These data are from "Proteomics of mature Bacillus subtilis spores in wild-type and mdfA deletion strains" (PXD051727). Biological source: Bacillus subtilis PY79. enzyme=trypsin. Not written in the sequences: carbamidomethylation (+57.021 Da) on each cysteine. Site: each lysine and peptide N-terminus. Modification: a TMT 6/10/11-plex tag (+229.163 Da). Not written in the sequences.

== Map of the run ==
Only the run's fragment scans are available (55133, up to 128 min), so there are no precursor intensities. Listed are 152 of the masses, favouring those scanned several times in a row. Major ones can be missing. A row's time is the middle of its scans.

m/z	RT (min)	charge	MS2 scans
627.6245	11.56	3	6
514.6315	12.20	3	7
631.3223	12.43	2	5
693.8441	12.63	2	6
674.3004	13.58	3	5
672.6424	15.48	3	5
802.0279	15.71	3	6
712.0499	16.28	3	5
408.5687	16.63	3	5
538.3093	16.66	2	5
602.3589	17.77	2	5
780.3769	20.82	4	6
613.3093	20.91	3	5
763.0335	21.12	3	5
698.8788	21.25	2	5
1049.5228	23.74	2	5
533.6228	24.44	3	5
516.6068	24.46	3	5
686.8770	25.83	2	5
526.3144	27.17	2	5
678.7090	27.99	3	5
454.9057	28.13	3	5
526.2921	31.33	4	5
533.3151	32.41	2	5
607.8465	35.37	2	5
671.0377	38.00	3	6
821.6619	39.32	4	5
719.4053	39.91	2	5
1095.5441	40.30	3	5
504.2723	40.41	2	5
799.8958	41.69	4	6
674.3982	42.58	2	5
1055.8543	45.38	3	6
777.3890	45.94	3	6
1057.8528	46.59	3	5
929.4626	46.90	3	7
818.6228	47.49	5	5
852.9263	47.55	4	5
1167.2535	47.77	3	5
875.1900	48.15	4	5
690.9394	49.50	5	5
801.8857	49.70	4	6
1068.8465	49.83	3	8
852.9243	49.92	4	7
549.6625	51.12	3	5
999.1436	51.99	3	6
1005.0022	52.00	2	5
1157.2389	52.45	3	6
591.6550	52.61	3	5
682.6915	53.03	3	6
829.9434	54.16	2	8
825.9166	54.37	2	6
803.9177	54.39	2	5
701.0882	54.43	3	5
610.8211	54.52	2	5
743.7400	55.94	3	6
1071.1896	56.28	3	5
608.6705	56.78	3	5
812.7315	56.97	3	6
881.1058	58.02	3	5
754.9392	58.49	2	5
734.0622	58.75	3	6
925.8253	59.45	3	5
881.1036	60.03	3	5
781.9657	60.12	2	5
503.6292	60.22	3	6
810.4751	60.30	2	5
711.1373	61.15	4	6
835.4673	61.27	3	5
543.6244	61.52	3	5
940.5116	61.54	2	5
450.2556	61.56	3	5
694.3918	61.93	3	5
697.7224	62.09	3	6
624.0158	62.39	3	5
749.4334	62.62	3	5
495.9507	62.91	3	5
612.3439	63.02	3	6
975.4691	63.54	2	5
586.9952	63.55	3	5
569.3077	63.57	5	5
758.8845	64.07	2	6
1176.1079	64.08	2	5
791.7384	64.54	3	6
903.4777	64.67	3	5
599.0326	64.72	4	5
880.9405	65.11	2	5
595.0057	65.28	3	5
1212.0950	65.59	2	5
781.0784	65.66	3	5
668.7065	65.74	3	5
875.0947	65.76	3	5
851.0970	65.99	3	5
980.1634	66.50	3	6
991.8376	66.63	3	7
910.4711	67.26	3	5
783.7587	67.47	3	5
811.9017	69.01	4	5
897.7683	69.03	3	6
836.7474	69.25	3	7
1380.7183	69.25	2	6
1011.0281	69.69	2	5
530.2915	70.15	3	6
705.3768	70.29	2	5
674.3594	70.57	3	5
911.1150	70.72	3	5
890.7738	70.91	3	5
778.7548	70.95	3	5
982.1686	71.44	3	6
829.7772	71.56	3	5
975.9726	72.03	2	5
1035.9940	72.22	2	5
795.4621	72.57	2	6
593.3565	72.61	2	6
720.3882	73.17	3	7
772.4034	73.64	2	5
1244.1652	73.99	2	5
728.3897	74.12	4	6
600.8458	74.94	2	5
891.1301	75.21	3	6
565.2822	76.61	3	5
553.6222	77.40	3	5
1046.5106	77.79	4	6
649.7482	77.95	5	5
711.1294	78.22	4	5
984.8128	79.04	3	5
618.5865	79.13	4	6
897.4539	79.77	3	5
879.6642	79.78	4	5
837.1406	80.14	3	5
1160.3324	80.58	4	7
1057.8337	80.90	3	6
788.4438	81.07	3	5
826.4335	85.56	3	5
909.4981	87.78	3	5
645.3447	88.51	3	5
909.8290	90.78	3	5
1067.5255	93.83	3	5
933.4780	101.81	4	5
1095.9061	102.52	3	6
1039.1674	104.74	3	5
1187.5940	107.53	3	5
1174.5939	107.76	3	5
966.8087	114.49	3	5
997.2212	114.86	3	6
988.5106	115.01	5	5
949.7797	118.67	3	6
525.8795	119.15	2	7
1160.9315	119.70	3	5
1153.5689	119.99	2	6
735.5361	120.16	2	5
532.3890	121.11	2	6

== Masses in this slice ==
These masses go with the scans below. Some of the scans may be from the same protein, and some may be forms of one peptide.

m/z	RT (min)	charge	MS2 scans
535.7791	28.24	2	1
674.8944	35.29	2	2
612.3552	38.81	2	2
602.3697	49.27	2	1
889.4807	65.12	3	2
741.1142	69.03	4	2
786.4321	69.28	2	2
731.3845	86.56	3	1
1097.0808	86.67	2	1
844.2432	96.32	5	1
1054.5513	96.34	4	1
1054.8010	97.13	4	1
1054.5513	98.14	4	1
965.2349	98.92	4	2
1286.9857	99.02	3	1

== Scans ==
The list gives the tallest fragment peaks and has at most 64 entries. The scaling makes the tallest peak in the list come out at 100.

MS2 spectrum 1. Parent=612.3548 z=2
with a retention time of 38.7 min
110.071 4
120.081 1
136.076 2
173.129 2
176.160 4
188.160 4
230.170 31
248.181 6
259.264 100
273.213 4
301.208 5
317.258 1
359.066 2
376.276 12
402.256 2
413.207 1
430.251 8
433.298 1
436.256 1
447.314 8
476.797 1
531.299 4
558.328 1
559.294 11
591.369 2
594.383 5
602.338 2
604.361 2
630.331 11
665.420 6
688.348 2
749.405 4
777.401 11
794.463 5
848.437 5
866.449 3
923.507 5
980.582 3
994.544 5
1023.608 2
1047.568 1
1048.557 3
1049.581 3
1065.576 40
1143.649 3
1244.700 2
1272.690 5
Putative IDs:
1. AEEAFAK (0.99)
What each peak is:
immonium F 120.081
tag ion 230.170
a1 273.213
b1 301.208
y1 376.276
a2 402.256
b2 430.251
y2 447.314
a3 531.299
b3 559.294
y3 594.383
a4 602.338
b4 630.331
y4 665.420
a5 749.405
b5 777.401
y5 794.463
b6 848.437
y6 923.507

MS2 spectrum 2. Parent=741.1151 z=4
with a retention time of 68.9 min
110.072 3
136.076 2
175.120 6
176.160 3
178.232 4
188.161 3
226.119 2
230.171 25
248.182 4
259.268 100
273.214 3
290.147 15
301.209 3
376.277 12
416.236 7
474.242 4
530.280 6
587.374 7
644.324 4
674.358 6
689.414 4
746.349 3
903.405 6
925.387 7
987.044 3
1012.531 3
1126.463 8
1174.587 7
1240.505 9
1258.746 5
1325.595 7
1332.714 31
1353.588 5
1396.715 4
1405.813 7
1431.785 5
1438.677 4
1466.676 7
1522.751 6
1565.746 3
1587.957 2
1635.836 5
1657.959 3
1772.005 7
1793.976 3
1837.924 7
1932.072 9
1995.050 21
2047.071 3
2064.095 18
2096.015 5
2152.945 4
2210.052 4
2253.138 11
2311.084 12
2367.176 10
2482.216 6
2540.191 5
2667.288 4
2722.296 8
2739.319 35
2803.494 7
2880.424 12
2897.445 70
Putative IDs: no confident match

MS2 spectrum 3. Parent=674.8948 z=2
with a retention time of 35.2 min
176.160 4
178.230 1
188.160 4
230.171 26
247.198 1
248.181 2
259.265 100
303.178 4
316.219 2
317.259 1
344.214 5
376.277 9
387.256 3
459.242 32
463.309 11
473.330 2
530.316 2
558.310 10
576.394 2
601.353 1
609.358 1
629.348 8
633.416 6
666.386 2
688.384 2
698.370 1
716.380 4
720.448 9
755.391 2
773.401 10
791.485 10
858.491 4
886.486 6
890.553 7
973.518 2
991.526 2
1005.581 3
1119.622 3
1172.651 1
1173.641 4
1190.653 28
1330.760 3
Putative IDs:
1. NDVASGISK (0.99)
What each peak is:
tag ion 230.171
a1 316.219
b1 344.214
y1 376.277
b2 459.242
y2 463.309
a3 530.316
b3 558.310
y3 576.394
a4 601.353
b4 629.348
y4 633.416
prec-NH3++ 666.386
a5 688.384
b5-H2O 698.370
b5 716.380
y5 720.448
b6-H2O 755.391
b6 773.401
y6 791.485
a7 858.491
b7 886.486
y7 890.553
b8 973.518
y8 1005.581

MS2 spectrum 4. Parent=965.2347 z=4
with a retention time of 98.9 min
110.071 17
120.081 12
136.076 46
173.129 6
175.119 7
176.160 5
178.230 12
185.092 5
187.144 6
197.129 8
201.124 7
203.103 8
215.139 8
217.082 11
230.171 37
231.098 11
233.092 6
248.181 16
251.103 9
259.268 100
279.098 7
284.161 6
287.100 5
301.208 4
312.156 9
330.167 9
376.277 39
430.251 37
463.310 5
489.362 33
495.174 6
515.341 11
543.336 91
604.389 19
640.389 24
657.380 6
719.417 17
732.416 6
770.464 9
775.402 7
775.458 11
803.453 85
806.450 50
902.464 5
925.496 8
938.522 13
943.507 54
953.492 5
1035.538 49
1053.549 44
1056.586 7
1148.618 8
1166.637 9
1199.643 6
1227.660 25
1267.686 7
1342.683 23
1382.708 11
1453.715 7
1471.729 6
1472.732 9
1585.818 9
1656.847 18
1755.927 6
Putative IDs:
1. AELPYYSLTDYDTLTEVALENGNIHSDDLK (0.90)
What each peak is:
immonium H 110.071
immonium Y 136.076
int(SL-CO) 173.129
int(LT-CO) 187.144
int(LT-H2O) 197.129
int(SL) 201.124
int(TE-CO) 203.103
int(LT) 215.139
int(TD) 217.082
tag ion 230.171
int(TE) 231.098
int(YS-H2O) 233.092
int(YS) 251.103
int(DY) 279.098
b1 301.208
int(LTD-H2O) 312.156
int(LTD) 330.167
y1 376.277
b2 430.251
y2 489.362
int(TDYD) 495.174
a3 515.341
b3 543.336
y3 604.389
b4 640.389
y4 719.417
a5 775.458
b5 803.453
y5 806.450
y6-H2O 925.496
y6 943.507
b7-H2O 1035.538
b7 1053.549
y7 1056.586
b8-H2O 1148.618
b8 1166.637
y9 1227.660
b9 1267.686
b10 1382.708
y11-NH3 1453.715

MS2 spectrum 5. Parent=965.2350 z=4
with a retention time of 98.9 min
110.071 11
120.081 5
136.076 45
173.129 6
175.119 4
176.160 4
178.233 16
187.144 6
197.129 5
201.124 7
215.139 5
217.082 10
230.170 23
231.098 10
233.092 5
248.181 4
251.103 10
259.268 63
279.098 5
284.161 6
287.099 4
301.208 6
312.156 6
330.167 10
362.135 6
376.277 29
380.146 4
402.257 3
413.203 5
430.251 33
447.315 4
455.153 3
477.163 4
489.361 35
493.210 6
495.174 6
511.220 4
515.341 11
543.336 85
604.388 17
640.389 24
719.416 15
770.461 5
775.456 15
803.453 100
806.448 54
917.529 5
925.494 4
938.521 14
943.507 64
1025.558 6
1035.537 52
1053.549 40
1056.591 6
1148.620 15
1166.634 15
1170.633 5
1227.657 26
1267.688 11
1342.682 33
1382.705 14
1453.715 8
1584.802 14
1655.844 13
Same precursor as scan 4 and at about the same time. Recurring here: that scan's y1, y2, y3, y4, y5, y6, y7 and y9.
Putative IDs:
1. AELPYYSLTDYDTLTEVALENGNIHSDDLK (0.90)
What each peak is:
immonium H 110.071
immonium Y 136.076
int(SL-CO) 173.129
int(LT-CO) 187.144
int(LT-H2O) 197.129
int(SL) 201.124
int(LT) 215.139
int(TD) 217.082
tag ion 230.170
int(TE) 231.098
int(YS-H2O) 233.092
int(YS) 251.103
int(DY) 279.098
b1 301.208
int(LTD-H2O) 312.156
int(LTD) 330.167
int(TDY-H2O) 362.135
y1 376.277
int(TDY) 380.146
a2 402.257
b2 430.251
int(HSDD) 455.153
y2 489.361
int(TDYD) 495.174
int(PYYS) 511.220
a3 515.341
b3 543.336
y3 604.388
b4 640.389
y4 719.416
a5 775.456
b5 803.453
y5 806.448
y6-H2O 925.494
y6 943.507
a7 1025.558
b7-H2O 1035.537
b7 1053.549
y7 1056.591
b8-H2O 1148.620
b8 1166.634
y8 1170.633
y9 1227.657
b9 1267.688
b10 1382.705
y11-NH3 1453.715

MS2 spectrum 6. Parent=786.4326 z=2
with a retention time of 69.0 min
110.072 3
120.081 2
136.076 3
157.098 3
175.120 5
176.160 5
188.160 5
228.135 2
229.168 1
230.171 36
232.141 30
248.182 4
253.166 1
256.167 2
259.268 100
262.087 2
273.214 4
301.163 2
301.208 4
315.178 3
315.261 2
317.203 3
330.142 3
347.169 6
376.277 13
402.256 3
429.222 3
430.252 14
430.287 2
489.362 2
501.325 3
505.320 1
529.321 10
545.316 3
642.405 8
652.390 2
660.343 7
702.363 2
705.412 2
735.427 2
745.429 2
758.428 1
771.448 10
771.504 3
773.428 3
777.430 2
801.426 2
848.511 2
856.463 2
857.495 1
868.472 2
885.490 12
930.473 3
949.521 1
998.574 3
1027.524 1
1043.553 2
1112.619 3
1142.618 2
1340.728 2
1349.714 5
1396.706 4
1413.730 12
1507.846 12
Putative IDs:
1. AEVLENLNLN[Deamidated]GR (0.99)
What each peak is:
y1 175.120
tag ion 230.171
y2 232.141
a1 273.214
b1 301.208
y3-NH3 330.142
y3 347.169
a2 402.256
b2 430.252
a3 501.325
b3 529.321
b4 642.405
b5 771.448
prec-H2O++ 777.430
y7 801.426
a6 857.495
b6-NH3 868.472
b6 885.490
y8 930.473
b7 998.574
y9 1043.553
b8 1112.619
y10 1142.618
b10 1340.728

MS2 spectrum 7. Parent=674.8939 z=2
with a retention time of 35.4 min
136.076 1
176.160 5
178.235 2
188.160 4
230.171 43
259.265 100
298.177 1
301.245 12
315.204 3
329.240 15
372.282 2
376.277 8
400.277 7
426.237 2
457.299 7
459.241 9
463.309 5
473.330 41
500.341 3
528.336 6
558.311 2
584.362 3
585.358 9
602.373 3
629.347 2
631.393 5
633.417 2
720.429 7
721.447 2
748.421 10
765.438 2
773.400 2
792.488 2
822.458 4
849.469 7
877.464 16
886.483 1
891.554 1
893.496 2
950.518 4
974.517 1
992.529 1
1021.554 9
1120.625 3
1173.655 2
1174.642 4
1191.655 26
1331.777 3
The same precursor as scan 3 and at about the same time. Recurring here: that scan's b2, b3, b4, b6, b7, y1, y2 and y4.
Putative IDs:
1. NDVASGISK (0.90)
What each peak is:
tag ion 230.171
y1 376.277
b2 459.241
y2 463.309
b3 558.311
b4 629.347
y4 633.417
b6 773.400
b7 886.483
Likely interfering peptide: VAGAGYEPK, charge 2, m/z 675.40; its peaks: b2 400.277, b3 457.299, y2 473.330, b4 528.336, b5 585.358, y3 602.373, b6 748.421, y4 765.438, y5 822.458, b7 877.464, y6 893.496, y7 950.518, b8 974.517, y8 1021.554

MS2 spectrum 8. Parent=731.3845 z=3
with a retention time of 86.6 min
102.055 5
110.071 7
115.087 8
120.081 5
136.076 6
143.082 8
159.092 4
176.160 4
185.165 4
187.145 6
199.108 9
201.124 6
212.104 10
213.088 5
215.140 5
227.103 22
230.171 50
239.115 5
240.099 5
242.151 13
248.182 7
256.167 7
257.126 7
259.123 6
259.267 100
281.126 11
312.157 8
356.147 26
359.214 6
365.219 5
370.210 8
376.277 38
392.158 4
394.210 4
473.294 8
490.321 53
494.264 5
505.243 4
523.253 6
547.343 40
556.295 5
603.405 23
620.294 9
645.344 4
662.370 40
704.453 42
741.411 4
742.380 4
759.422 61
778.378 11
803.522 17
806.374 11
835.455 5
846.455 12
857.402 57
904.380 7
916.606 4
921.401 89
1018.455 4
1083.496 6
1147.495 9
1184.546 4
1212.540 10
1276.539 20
Putative IDs:
1. EM[Oxidation]NWDPEEIVTLNK (0.99)
What each peak is:
immonium E 102.055
immonium W 159.092
tag ion 230.171
int(PEE) 356.147
b1 359.214
y1 376.277
y2-NH3 473.294
y2 490.321
b3-CH4SO 556.295
y3 603.405
b3 620.294
y4 704.453
b4-CH4SO 742.380
a4 778.378
y5 803.522
b4 806.374
b5-CH4SO 857.402
b5-NH3 904.380
y6 916.606
b5 921.401
b6 1018.455
b7-CH4SO 1083.496
b7 1147.495
b8-CH4SO 1212.540
b8 1276.539

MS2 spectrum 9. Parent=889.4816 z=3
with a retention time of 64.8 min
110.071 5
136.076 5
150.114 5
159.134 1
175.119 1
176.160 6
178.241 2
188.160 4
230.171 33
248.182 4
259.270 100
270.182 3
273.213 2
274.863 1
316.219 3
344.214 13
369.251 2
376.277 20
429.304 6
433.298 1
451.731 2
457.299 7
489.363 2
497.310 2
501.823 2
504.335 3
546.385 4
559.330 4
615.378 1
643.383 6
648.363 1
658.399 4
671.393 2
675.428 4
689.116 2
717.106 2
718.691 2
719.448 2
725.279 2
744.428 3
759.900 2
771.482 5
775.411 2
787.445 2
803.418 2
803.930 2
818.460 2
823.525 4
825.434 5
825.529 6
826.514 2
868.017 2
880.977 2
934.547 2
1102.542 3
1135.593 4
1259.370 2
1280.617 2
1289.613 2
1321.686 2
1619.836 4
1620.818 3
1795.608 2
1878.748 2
Putative IDs:
1. EVTVLYGSQTGNAQGLAENAGK via the M+1 peak (0.90)
What each peak is:
immonium Y 136.076
tag ion 230.171
y1 376.277
y2 433.298
y3 504.335
b3 559.330
b4 658.399
b5 771.482
y6 818.460
b6 934.547

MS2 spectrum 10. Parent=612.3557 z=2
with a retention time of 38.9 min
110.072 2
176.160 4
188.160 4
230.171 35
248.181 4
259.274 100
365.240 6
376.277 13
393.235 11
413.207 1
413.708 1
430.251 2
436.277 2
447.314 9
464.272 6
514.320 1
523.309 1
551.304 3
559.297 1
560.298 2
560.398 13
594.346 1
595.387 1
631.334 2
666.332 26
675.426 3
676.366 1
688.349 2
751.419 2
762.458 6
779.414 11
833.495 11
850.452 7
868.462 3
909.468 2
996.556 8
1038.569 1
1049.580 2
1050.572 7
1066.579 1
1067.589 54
The same precursor as scan 1 and at about the same time. Recurring here: scan 1's b2, b3, y1 and y2.
Putative IDs:
1. AEEAFAK (0.90)
What each peak is:
tag ion 230.171
y1 376.277
b2 430.251
y2 447.314
b3 559.297

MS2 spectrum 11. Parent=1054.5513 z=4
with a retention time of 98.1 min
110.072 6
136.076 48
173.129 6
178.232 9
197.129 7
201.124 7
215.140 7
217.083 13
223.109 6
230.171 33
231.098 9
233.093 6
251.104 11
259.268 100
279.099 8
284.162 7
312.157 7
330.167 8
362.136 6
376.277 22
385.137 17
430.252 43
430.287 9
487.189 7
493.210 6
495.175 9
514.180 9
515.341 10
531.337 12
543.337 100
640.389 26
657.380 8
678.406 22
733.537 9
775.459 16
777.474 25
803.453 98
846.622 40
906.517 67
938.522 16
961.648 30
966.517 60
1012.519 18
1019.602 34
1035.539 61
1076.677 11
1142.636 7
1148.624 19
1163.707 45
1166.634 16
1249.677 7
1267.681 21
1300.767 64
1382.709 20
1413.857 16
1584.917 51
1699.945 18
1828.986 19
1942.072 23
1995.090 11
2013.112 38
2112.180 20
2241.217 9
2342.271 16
Relative to scan 5, this peptide measures about 357.27 Da heavier. Shared peaks include scan 5's b2, b3, b4, b5, b8, b9, b10 and y1. Moved by the same mass: scan 5's y2 to 846.622 (y3 here), y3 to 961.648 (y4 here), y4 to 1076.677 (y5 here), y5 to 1163.707 (y6 here), y6 to 1300.767 (y7 here).
Putative IDs:
1. AELPYYSLTDYDTLTEVALENGNIHSDDLKK (0.99)
What each peak is:
immonium H 110.072
immonium Y 136.076
int(SL-CO) 173.129
int(LT-H2O) 197.129
int(SL) 201.124
int(LT) 215.140
int(TD) 217.083
int(YS-CO) 223.109
tag ion 230.171
int(TE) 231.098
int(YS-H2O) 233.093
int(YS) 251.104
int(DY) 279.099
int(LTD-H2O) 312.157
int(LTD) 330.167
y1 376.277
b2 430.252
int(TDYD) 495.175
a3 515.341
b3 543.337
b4 640.389
y2 733.537
a5 775.459
b5 803.453
y3 846.622
a6 938.522
y4 961.648
b6 966.517
b7-H2O 1035.539
y5 1076.677
b8-H2O 1148.624
y6 1163.707
b8 1166.634
b9-H2O 1249.677
b9 1267.681
y7 1300.767
b10 1382.709
y8 1413.857
y10 1584.917
y14-NH3 1995.090

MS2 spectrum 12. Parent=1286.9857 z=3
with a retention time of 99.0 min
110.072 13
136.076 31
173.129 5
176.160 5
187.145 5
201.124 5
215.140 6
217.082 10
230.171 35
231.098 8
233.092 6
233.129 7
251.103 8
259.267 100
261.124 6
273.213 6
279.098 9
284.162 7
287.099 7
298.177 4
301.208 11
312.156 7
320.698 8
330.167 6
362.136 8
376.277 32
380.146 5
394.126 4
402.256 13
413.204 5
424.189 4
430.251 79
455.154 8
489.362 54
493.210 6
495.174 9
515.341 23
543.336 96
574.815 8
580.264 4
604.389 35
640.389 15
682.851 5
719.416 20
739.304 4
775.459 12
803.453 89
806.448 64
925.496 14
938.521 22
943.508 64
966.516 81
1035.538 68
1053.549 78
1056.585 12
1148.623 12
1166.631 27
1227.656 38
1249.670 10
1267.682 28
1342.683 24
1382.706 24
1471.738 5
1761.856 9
Relative to scan 5, this peptide measures about 1.02 Da heavier. Shared peaks include that scan's y1, y2, y3, y4, y5, y6, y7 and y9.
Putative IDs:
1. AELPYYSLTDYDTLTEVALEN[Deamidated]GNIHSDDLK (0.90)
What each peak is:
immonium H 110.072
immonium Y 136.076
int(SL-CO) 173.129
int(LT-CO) 187.145
int(SL) 201.124
int(LT) 215.140
int(TD) 217.082
tag ion 230.171
int(TE) 231.098
int(YS-H2O) 233.092
int(PY-CO) 233.129
int(YS) 251.103
int(PY) 261.124
a1 273.213
int(DY) 279.098
int(N[Deamidated]GN) 287.099
b1 301.208
int(LTD-H2O) 312.156
int(LTD) 330.167
int(TDY-H2O) 362.136
y1 376.277
int(TDY) 380.146
int(DYD) 394.126
a2 402.256
int(PYY) 424.189
b2 430.251
int(HSDD) 455.154
y2 489.362
int(TDYD) 495.174
a3 515.341
b3 543.336
y3 604.389
b4 640.389
y4 719.416
a5 775.459
b5 803.453
y5 806.448
y6-H2O 925.496
a6 938.521
y6 943.508
b6 966.516
b7-H2O 1035.538
b7 1053.549
y7 1056.585
b8-H2O 1148.623
b8 1166.631
y9 1227.656
b9-H2O 1249.670
b9 1267.682
y10 1342.683
b10 1382.706
y11 1471.738
b13 1761.856

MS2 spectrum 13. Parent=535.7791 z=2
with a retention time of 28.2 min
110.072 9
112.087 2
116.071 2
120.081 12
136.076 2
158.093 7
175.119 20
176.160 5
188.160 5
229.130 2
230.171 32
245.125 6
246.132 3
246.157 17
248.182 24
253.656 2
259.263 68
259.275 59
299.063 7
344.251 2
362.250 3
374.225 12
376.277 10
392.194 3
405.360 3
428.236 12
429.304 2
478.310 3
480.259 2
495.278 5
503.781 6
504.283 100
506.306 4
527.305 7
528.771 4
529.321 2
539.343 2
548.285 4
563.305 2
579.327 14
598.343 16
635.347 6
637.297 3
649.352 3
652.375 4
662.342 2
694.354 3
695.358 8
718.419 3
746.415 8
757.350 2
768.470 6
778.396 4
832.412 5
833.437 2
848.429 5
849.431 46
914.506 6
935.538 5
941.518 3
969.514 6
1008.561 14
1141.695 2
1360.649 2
Putative IDs:
1. M[Oxidation]DVAFSR (0.90)
What each peak is:
immonium R-NH3 112.087
immonium F 120.081
y1-NH3 158.093
y1 175.119
tag ion 230.171
y2-NH3 245.125
y3-NH3 392.194
b2-CH4SO 428.236
y4 480.259
prec-CH4SO++ 503.781
b3-CH4SO 527.305
a3 563.305
y5 579.327
b4-CH4SO 598.343
b4 662.342
y6 694.354

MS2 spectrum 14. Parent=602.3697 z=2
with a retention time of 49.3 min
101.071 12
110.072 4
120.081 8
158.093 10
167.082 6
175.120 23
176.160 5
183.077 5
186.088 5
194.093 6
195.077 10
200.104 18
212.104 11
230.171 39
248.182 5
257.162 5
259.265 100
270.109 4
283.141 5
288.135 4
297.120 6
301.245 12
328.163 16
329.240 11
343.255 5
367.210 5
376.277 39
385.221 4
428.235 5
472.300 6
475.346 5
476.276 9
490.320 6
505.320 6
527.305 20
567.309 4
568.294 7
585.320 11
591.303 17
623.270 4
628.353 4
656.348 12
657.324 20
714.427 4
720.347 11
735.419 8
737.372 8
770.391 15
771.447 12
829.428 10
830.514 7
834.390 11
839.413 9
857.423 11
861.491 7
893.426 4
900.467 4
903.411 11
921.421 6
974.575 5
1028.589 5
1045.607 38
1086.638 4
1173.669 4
Putative IDs:
1. LEELGGK (0.90)
What each peak is:
tag ion 230.171
b1 343.255
y1 376.277
b2 472.300
y3 490.320
b4 714.427
b5 771.447
y6 861.491

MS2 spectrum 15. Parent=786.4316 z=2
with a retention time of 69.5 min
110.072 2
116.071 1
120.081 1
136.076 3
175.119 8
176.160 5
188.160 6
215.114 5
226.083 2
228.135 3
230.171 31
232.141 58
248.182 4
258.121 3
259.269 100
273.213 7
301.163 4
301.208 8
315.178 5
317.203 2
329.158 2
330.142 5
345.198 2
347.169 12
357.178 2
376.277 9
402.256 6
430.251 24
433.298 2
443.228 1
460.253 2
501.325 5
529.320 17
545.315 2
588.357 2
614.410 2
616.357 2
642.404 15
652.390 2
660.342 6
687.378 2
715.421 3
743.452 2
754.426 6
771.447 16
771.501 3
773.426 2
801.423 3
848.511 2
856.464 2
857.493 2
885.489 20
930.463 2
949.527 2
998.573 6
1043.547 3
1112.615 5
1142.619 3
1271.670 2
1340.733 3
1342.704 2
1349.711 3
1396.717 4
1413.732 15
Same precursor as scan 6. Recurring here: that scan's b10, y1, y2, y3, y7, y8, y9 and y10.
Putative IDs:
1. AEVLENLNLN[Deamidated]GR (0.99)
What each peak is:
y1 175.119
y2-NH3 215.114
int(NL) 228.135
tag ion 230.171
y2 232.141
a1 273.213
b1 301.208
y3-H2O 329.158
y3-NH3 330.142
y3 347.169
int(LEN) 357.178
a2 402.256
b2 430.251
y4-NH3 443.228
y4 460.253
a3 501.325
b3 529.320
a4 614.410
b4 642.404
y6 687.378
a5 743.452
b5 771.447
y7 801.423
a6 857.493
b6 885.489
y8 930.463
b7 998.573
y9 1043.547
b8 1112.615
y10 1142.619
y11 1271.670
b10 1340.733

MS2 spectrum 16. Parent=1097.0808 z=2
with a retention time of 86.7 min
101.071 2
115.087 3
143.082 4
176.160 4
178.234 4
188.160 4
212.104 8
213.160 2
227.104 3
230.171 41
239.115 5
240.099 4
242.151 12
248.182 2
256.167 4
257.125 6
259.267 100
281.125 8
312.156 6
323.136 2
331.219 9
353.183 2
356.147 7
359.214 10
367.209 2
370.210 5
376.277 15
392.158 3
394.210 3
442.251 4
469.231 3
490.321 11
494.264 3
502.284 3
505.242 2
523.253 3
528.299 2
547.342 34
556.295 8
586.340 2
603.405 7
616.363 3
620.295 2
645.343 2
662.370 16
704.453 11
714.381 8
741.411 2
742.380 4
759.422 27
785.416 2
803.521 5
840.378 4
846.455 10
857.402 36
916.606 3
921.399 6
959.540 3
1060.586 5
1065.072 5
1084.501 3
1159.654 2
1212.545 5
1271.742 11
Putative IDs:
1. EM[Oxidation]NWDPEEIVTLNK via the M+1 peak (0.90)
What each peak is:
tag ion 230.171
a1 331.219
b1 359.214
y1 376.277
b2-CH4SO 442.251
y2 490.321
b3-CH4SO 556.295
y3 603.405
b3 620.295
y4 704.453
y5 803.521
b5-CH4SO 857.402
y6 916.606
b5 921.399
b8-CH4SO 1212.545
y9 1271.742

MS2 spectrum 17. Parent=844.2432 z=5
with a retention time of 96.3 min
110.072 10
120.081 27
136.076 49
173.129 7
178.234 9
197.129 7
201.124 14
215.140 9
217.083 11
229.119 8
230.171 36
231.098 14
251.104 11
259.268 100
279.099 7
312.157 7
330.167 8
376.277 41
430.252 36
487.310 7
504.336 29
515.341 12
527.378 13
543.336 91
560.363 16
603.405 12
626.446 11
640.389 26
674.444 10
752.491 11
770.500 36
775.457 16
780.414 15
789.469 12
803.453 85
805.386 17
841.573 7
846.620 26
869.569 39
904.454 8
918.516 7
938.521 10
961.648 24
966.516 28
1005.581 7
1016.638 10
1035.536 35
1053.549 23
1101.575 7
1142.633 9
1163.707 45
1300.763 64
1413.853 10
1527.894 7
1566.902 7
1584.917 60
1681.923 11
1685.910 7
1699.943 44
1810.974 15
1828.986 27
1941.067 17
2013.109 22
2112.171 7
Putative IDs:
1. AELPYYSLTDYDTLTEVALEN[Deamidated]GNIHSDDLKK via the M+1 peak (0.90)
What each peak is:
immonium H 110.072
immonium Y 136.076
int(SL-CO) 173.129
int(LT-H2O) 197.129
int(SL) 201.124
int(LT) 215.140
int(TD) 217.083
int(EV) 229.119
tag ion 230.171
int(TE) 231.098
int(YS) 251.104
int(DY) 279.099
int(LTD-H2O) 312.157
int(LTD) 330.167
y1 376.277
b2 430.252
a3 515.341
b3 543.336
b4 640.389
a5 775.457
b5 803.453
y3 846.620
a6 938.521
y4 961.648
b6 966.516
b7-H2O 1035.536
b7 1053.549
y6 1163.707
y7 1300.763
y8 1413.853
y9 1527.894
y10-H2O 1566.902
y10 1584.917
y11-H2O 1681.923
y11 1699.943
y12-H2O 1810.974
y12 1828.986
y14 2013.109
y15 2112.171

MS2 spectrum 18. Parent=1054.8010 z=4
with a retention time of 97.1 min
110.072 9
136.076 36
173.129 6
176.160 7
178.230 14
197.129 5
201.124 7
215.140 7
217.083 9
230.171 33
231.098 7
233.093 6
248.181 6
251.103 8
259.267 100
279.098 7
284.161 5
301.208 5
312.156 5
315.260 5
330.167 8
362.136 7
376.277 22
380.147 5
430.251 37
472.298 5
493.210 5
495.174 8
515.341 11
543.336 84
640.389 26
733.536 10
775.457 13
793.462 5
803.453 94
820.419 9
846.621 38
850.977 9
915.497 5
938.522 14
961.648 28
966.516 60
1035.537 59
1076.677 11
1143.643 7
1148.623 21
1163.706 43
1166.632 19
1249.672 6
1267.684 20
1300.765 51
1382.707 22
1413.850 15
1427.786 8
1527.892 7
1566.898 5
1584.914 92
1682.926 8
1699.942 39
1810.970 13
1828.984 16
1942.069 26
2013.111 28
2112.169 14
Against scan 11, this peptide measures about 1.00 Da heavier. Recurring here: that scan's y2, y3, y4, y5, y6, y7, y8 and y10.
Putative IDs:
1. AELPYYSLTDYDTLTEVALEN[Deamidated]GNIHSDDLKK (0.95)
What each peak is:
immonium H 110.072
immonium Y 136.076
int(SL-CO) 173.129
int(LT-H2O) 197.129
int(SL) 201.124
int(LT) 215.140
int(TD) 217.083
tag ion 230.171
int(TE) 231.098
int(YS-H2O) 233.093
int(YS) 251.103
int(DY) 279.098
b1 301.208
int(LTD-H2O) 312.156
int(LTD) 330.167
int(TDY-H2O) 362.136
y1 376.277
int(TDY) 380.147
b2 430.251
int(TDYD) 495.174
a3 515.341
b3 543.336
b4 640.389
y2 733.536
a5 775.457
b5 803.453
y3 846.621
a6 938.522
y4 961.648
b6 966.516
b7-H2O 1035.537
y5 1076.677
b8-H2O 1148.623
y6 1163.706
b8 1166.632
b9-H2O 1249.672
b9 1267.684
y7 1300.765
b10 1382.707
y8 1413.850
y9 1527.892
y10-H2O 1566.898
y10 1584.914
y11-NH3 1682.926
y11 1699.942
y12-H2O 1810.970
y12 1828.984
y13 1942.069
y14 2013.111
y15 2112.169

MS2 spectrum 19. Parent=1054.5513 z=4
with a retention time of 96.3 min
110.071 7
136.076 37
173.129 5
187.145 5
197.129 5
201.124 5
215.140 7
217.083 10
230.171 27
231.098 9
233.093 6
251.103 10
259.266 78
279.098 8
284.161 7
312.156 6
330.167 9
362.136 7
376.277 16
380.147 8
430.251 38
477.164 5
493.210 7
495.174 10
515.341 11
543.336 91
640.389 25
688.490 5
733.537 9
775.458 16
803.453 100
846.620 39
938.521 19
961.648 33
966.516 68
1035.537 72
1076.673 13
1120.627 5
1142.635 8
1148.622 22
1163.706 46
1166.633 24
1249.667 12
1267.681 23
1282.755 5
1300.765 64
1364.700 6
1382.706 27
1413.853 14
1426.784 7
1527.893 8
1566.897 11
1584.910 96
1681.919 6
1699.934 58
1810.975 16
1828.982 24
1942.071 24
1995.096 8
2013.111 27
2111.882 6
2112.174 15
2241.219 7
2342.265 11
The same precursor as scan 11, but 2 min earlier. The peaks in common include scan 11's y2, y3, y4, y5, y6, y7, y8 and y10.
Putative IDs:
1. AELPYYSLTDYDTLTEVALENGNIHSDDLKK (0.99)
What each peak is:
immonium H 110.071
immonium Y 136.076
int(SL-CO) 173.129
int(LT-CO) 187.145
int(LT-H2O) 197.129
int(SL) 201.124
int(LT) 215.140
int(TD) 217.083
tag ion 230.171
int(TE) 231.098
int(YS-H2O) 233.093
int(YS) 251.103
int(DY) 279.098
int(LTD-H2O) 312.156
int(LTD) 330.167
int(TDY-H2O) 362.136
y1 376.277
int(TDY) 380.147
b2 430.251
int(TDYD) 495.174
a3 515.341
b3 543.336
b4 640.389
y2 733.537
a5 775.458
b5 803.453
y3 846.620
a6 938.521
y4 961.648
b6 966.516
b7-H2O 1035.537
y5 1076.673
y16++ 1120.627
b8-H2O 1148.622
y6 1163.706
b8 1166.633
b9-H2O 1249.667
b9 1267.681
y7-H2O 1282.755
y7 1300.765
b10-H2O 1364.700
b10 1382.706
y8 1413.853
y9 1527.893
y10-H2O 1566.897
y10 1584.910
y11-NH3 1681.919
y12-NH3 1810.975
y14-NH3 1995.096

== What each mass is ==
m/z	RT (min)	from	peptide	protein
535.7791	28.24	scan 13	M[Oxidation]DVAFSR	cysJ
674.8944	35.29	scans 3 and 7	NDVASGISK	pyrE
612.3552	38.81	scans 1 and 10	AEEAFAK	pyrE
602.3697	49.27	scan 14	LEELGGK	cysJ
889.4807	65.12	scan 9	EVTVLYGSQTGNAQGLAENAGK via the M+1 peak	cysJ
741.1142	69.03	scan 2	unlabelled	-
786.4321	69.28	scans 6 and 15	AEVLENLNLN[Deamidated]GR	cysJ
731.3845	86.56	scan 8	EM[Oxidation]NWDPEEIVTLNK	cysJ
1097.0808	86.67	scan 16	EM[Oxidation]NWDPEEIVTLNK via the M+1 peak	cysJ
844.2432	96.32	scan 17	AELPYYSLTDYDTLTEVALEN[Deamidated]GNIHSDDLKK via the M+1 peak	pyrE
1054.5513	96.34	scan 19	AELPYYSLTDYDTLTEVALENGNIHSDDLKK	pyrE
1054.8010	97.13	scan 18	AELPYYSLTDYDTLTEVALEN[Deamidated]GNIHSDDLKK	pyrE
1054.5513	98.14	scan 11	AELPYYSLTDYDTLTEVALENGNIHSDDLKK	pyrE
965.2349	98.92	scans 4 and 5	AELPYYSLTDYDTLTEVALENGNIHSDDLK	pyrE
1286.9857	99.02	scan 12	AELPYYSLTDYDTLTEVALEN[Deamidated]GNIHSDDLK	pyrE

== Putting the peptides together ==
- Scans 1, 3, 4, 5, 7, 10, 11, 12, 17, 18 and 19: 4 peptides of Orotate phosphoribosyltransferase (pyrE, P25972). These scans cover residues 54-62 and 163-200 of its 216 residues.
- Scans 6, 8, 9, 13, 14, 15 and 16: 5 peptides of Sulfite reductase [NADPH] flavoprotein alpha-component (cysJ, O32214). These scans cover residues 67-88, 176-182, 240-251, 294-307 and 520-526 of its 605 residues.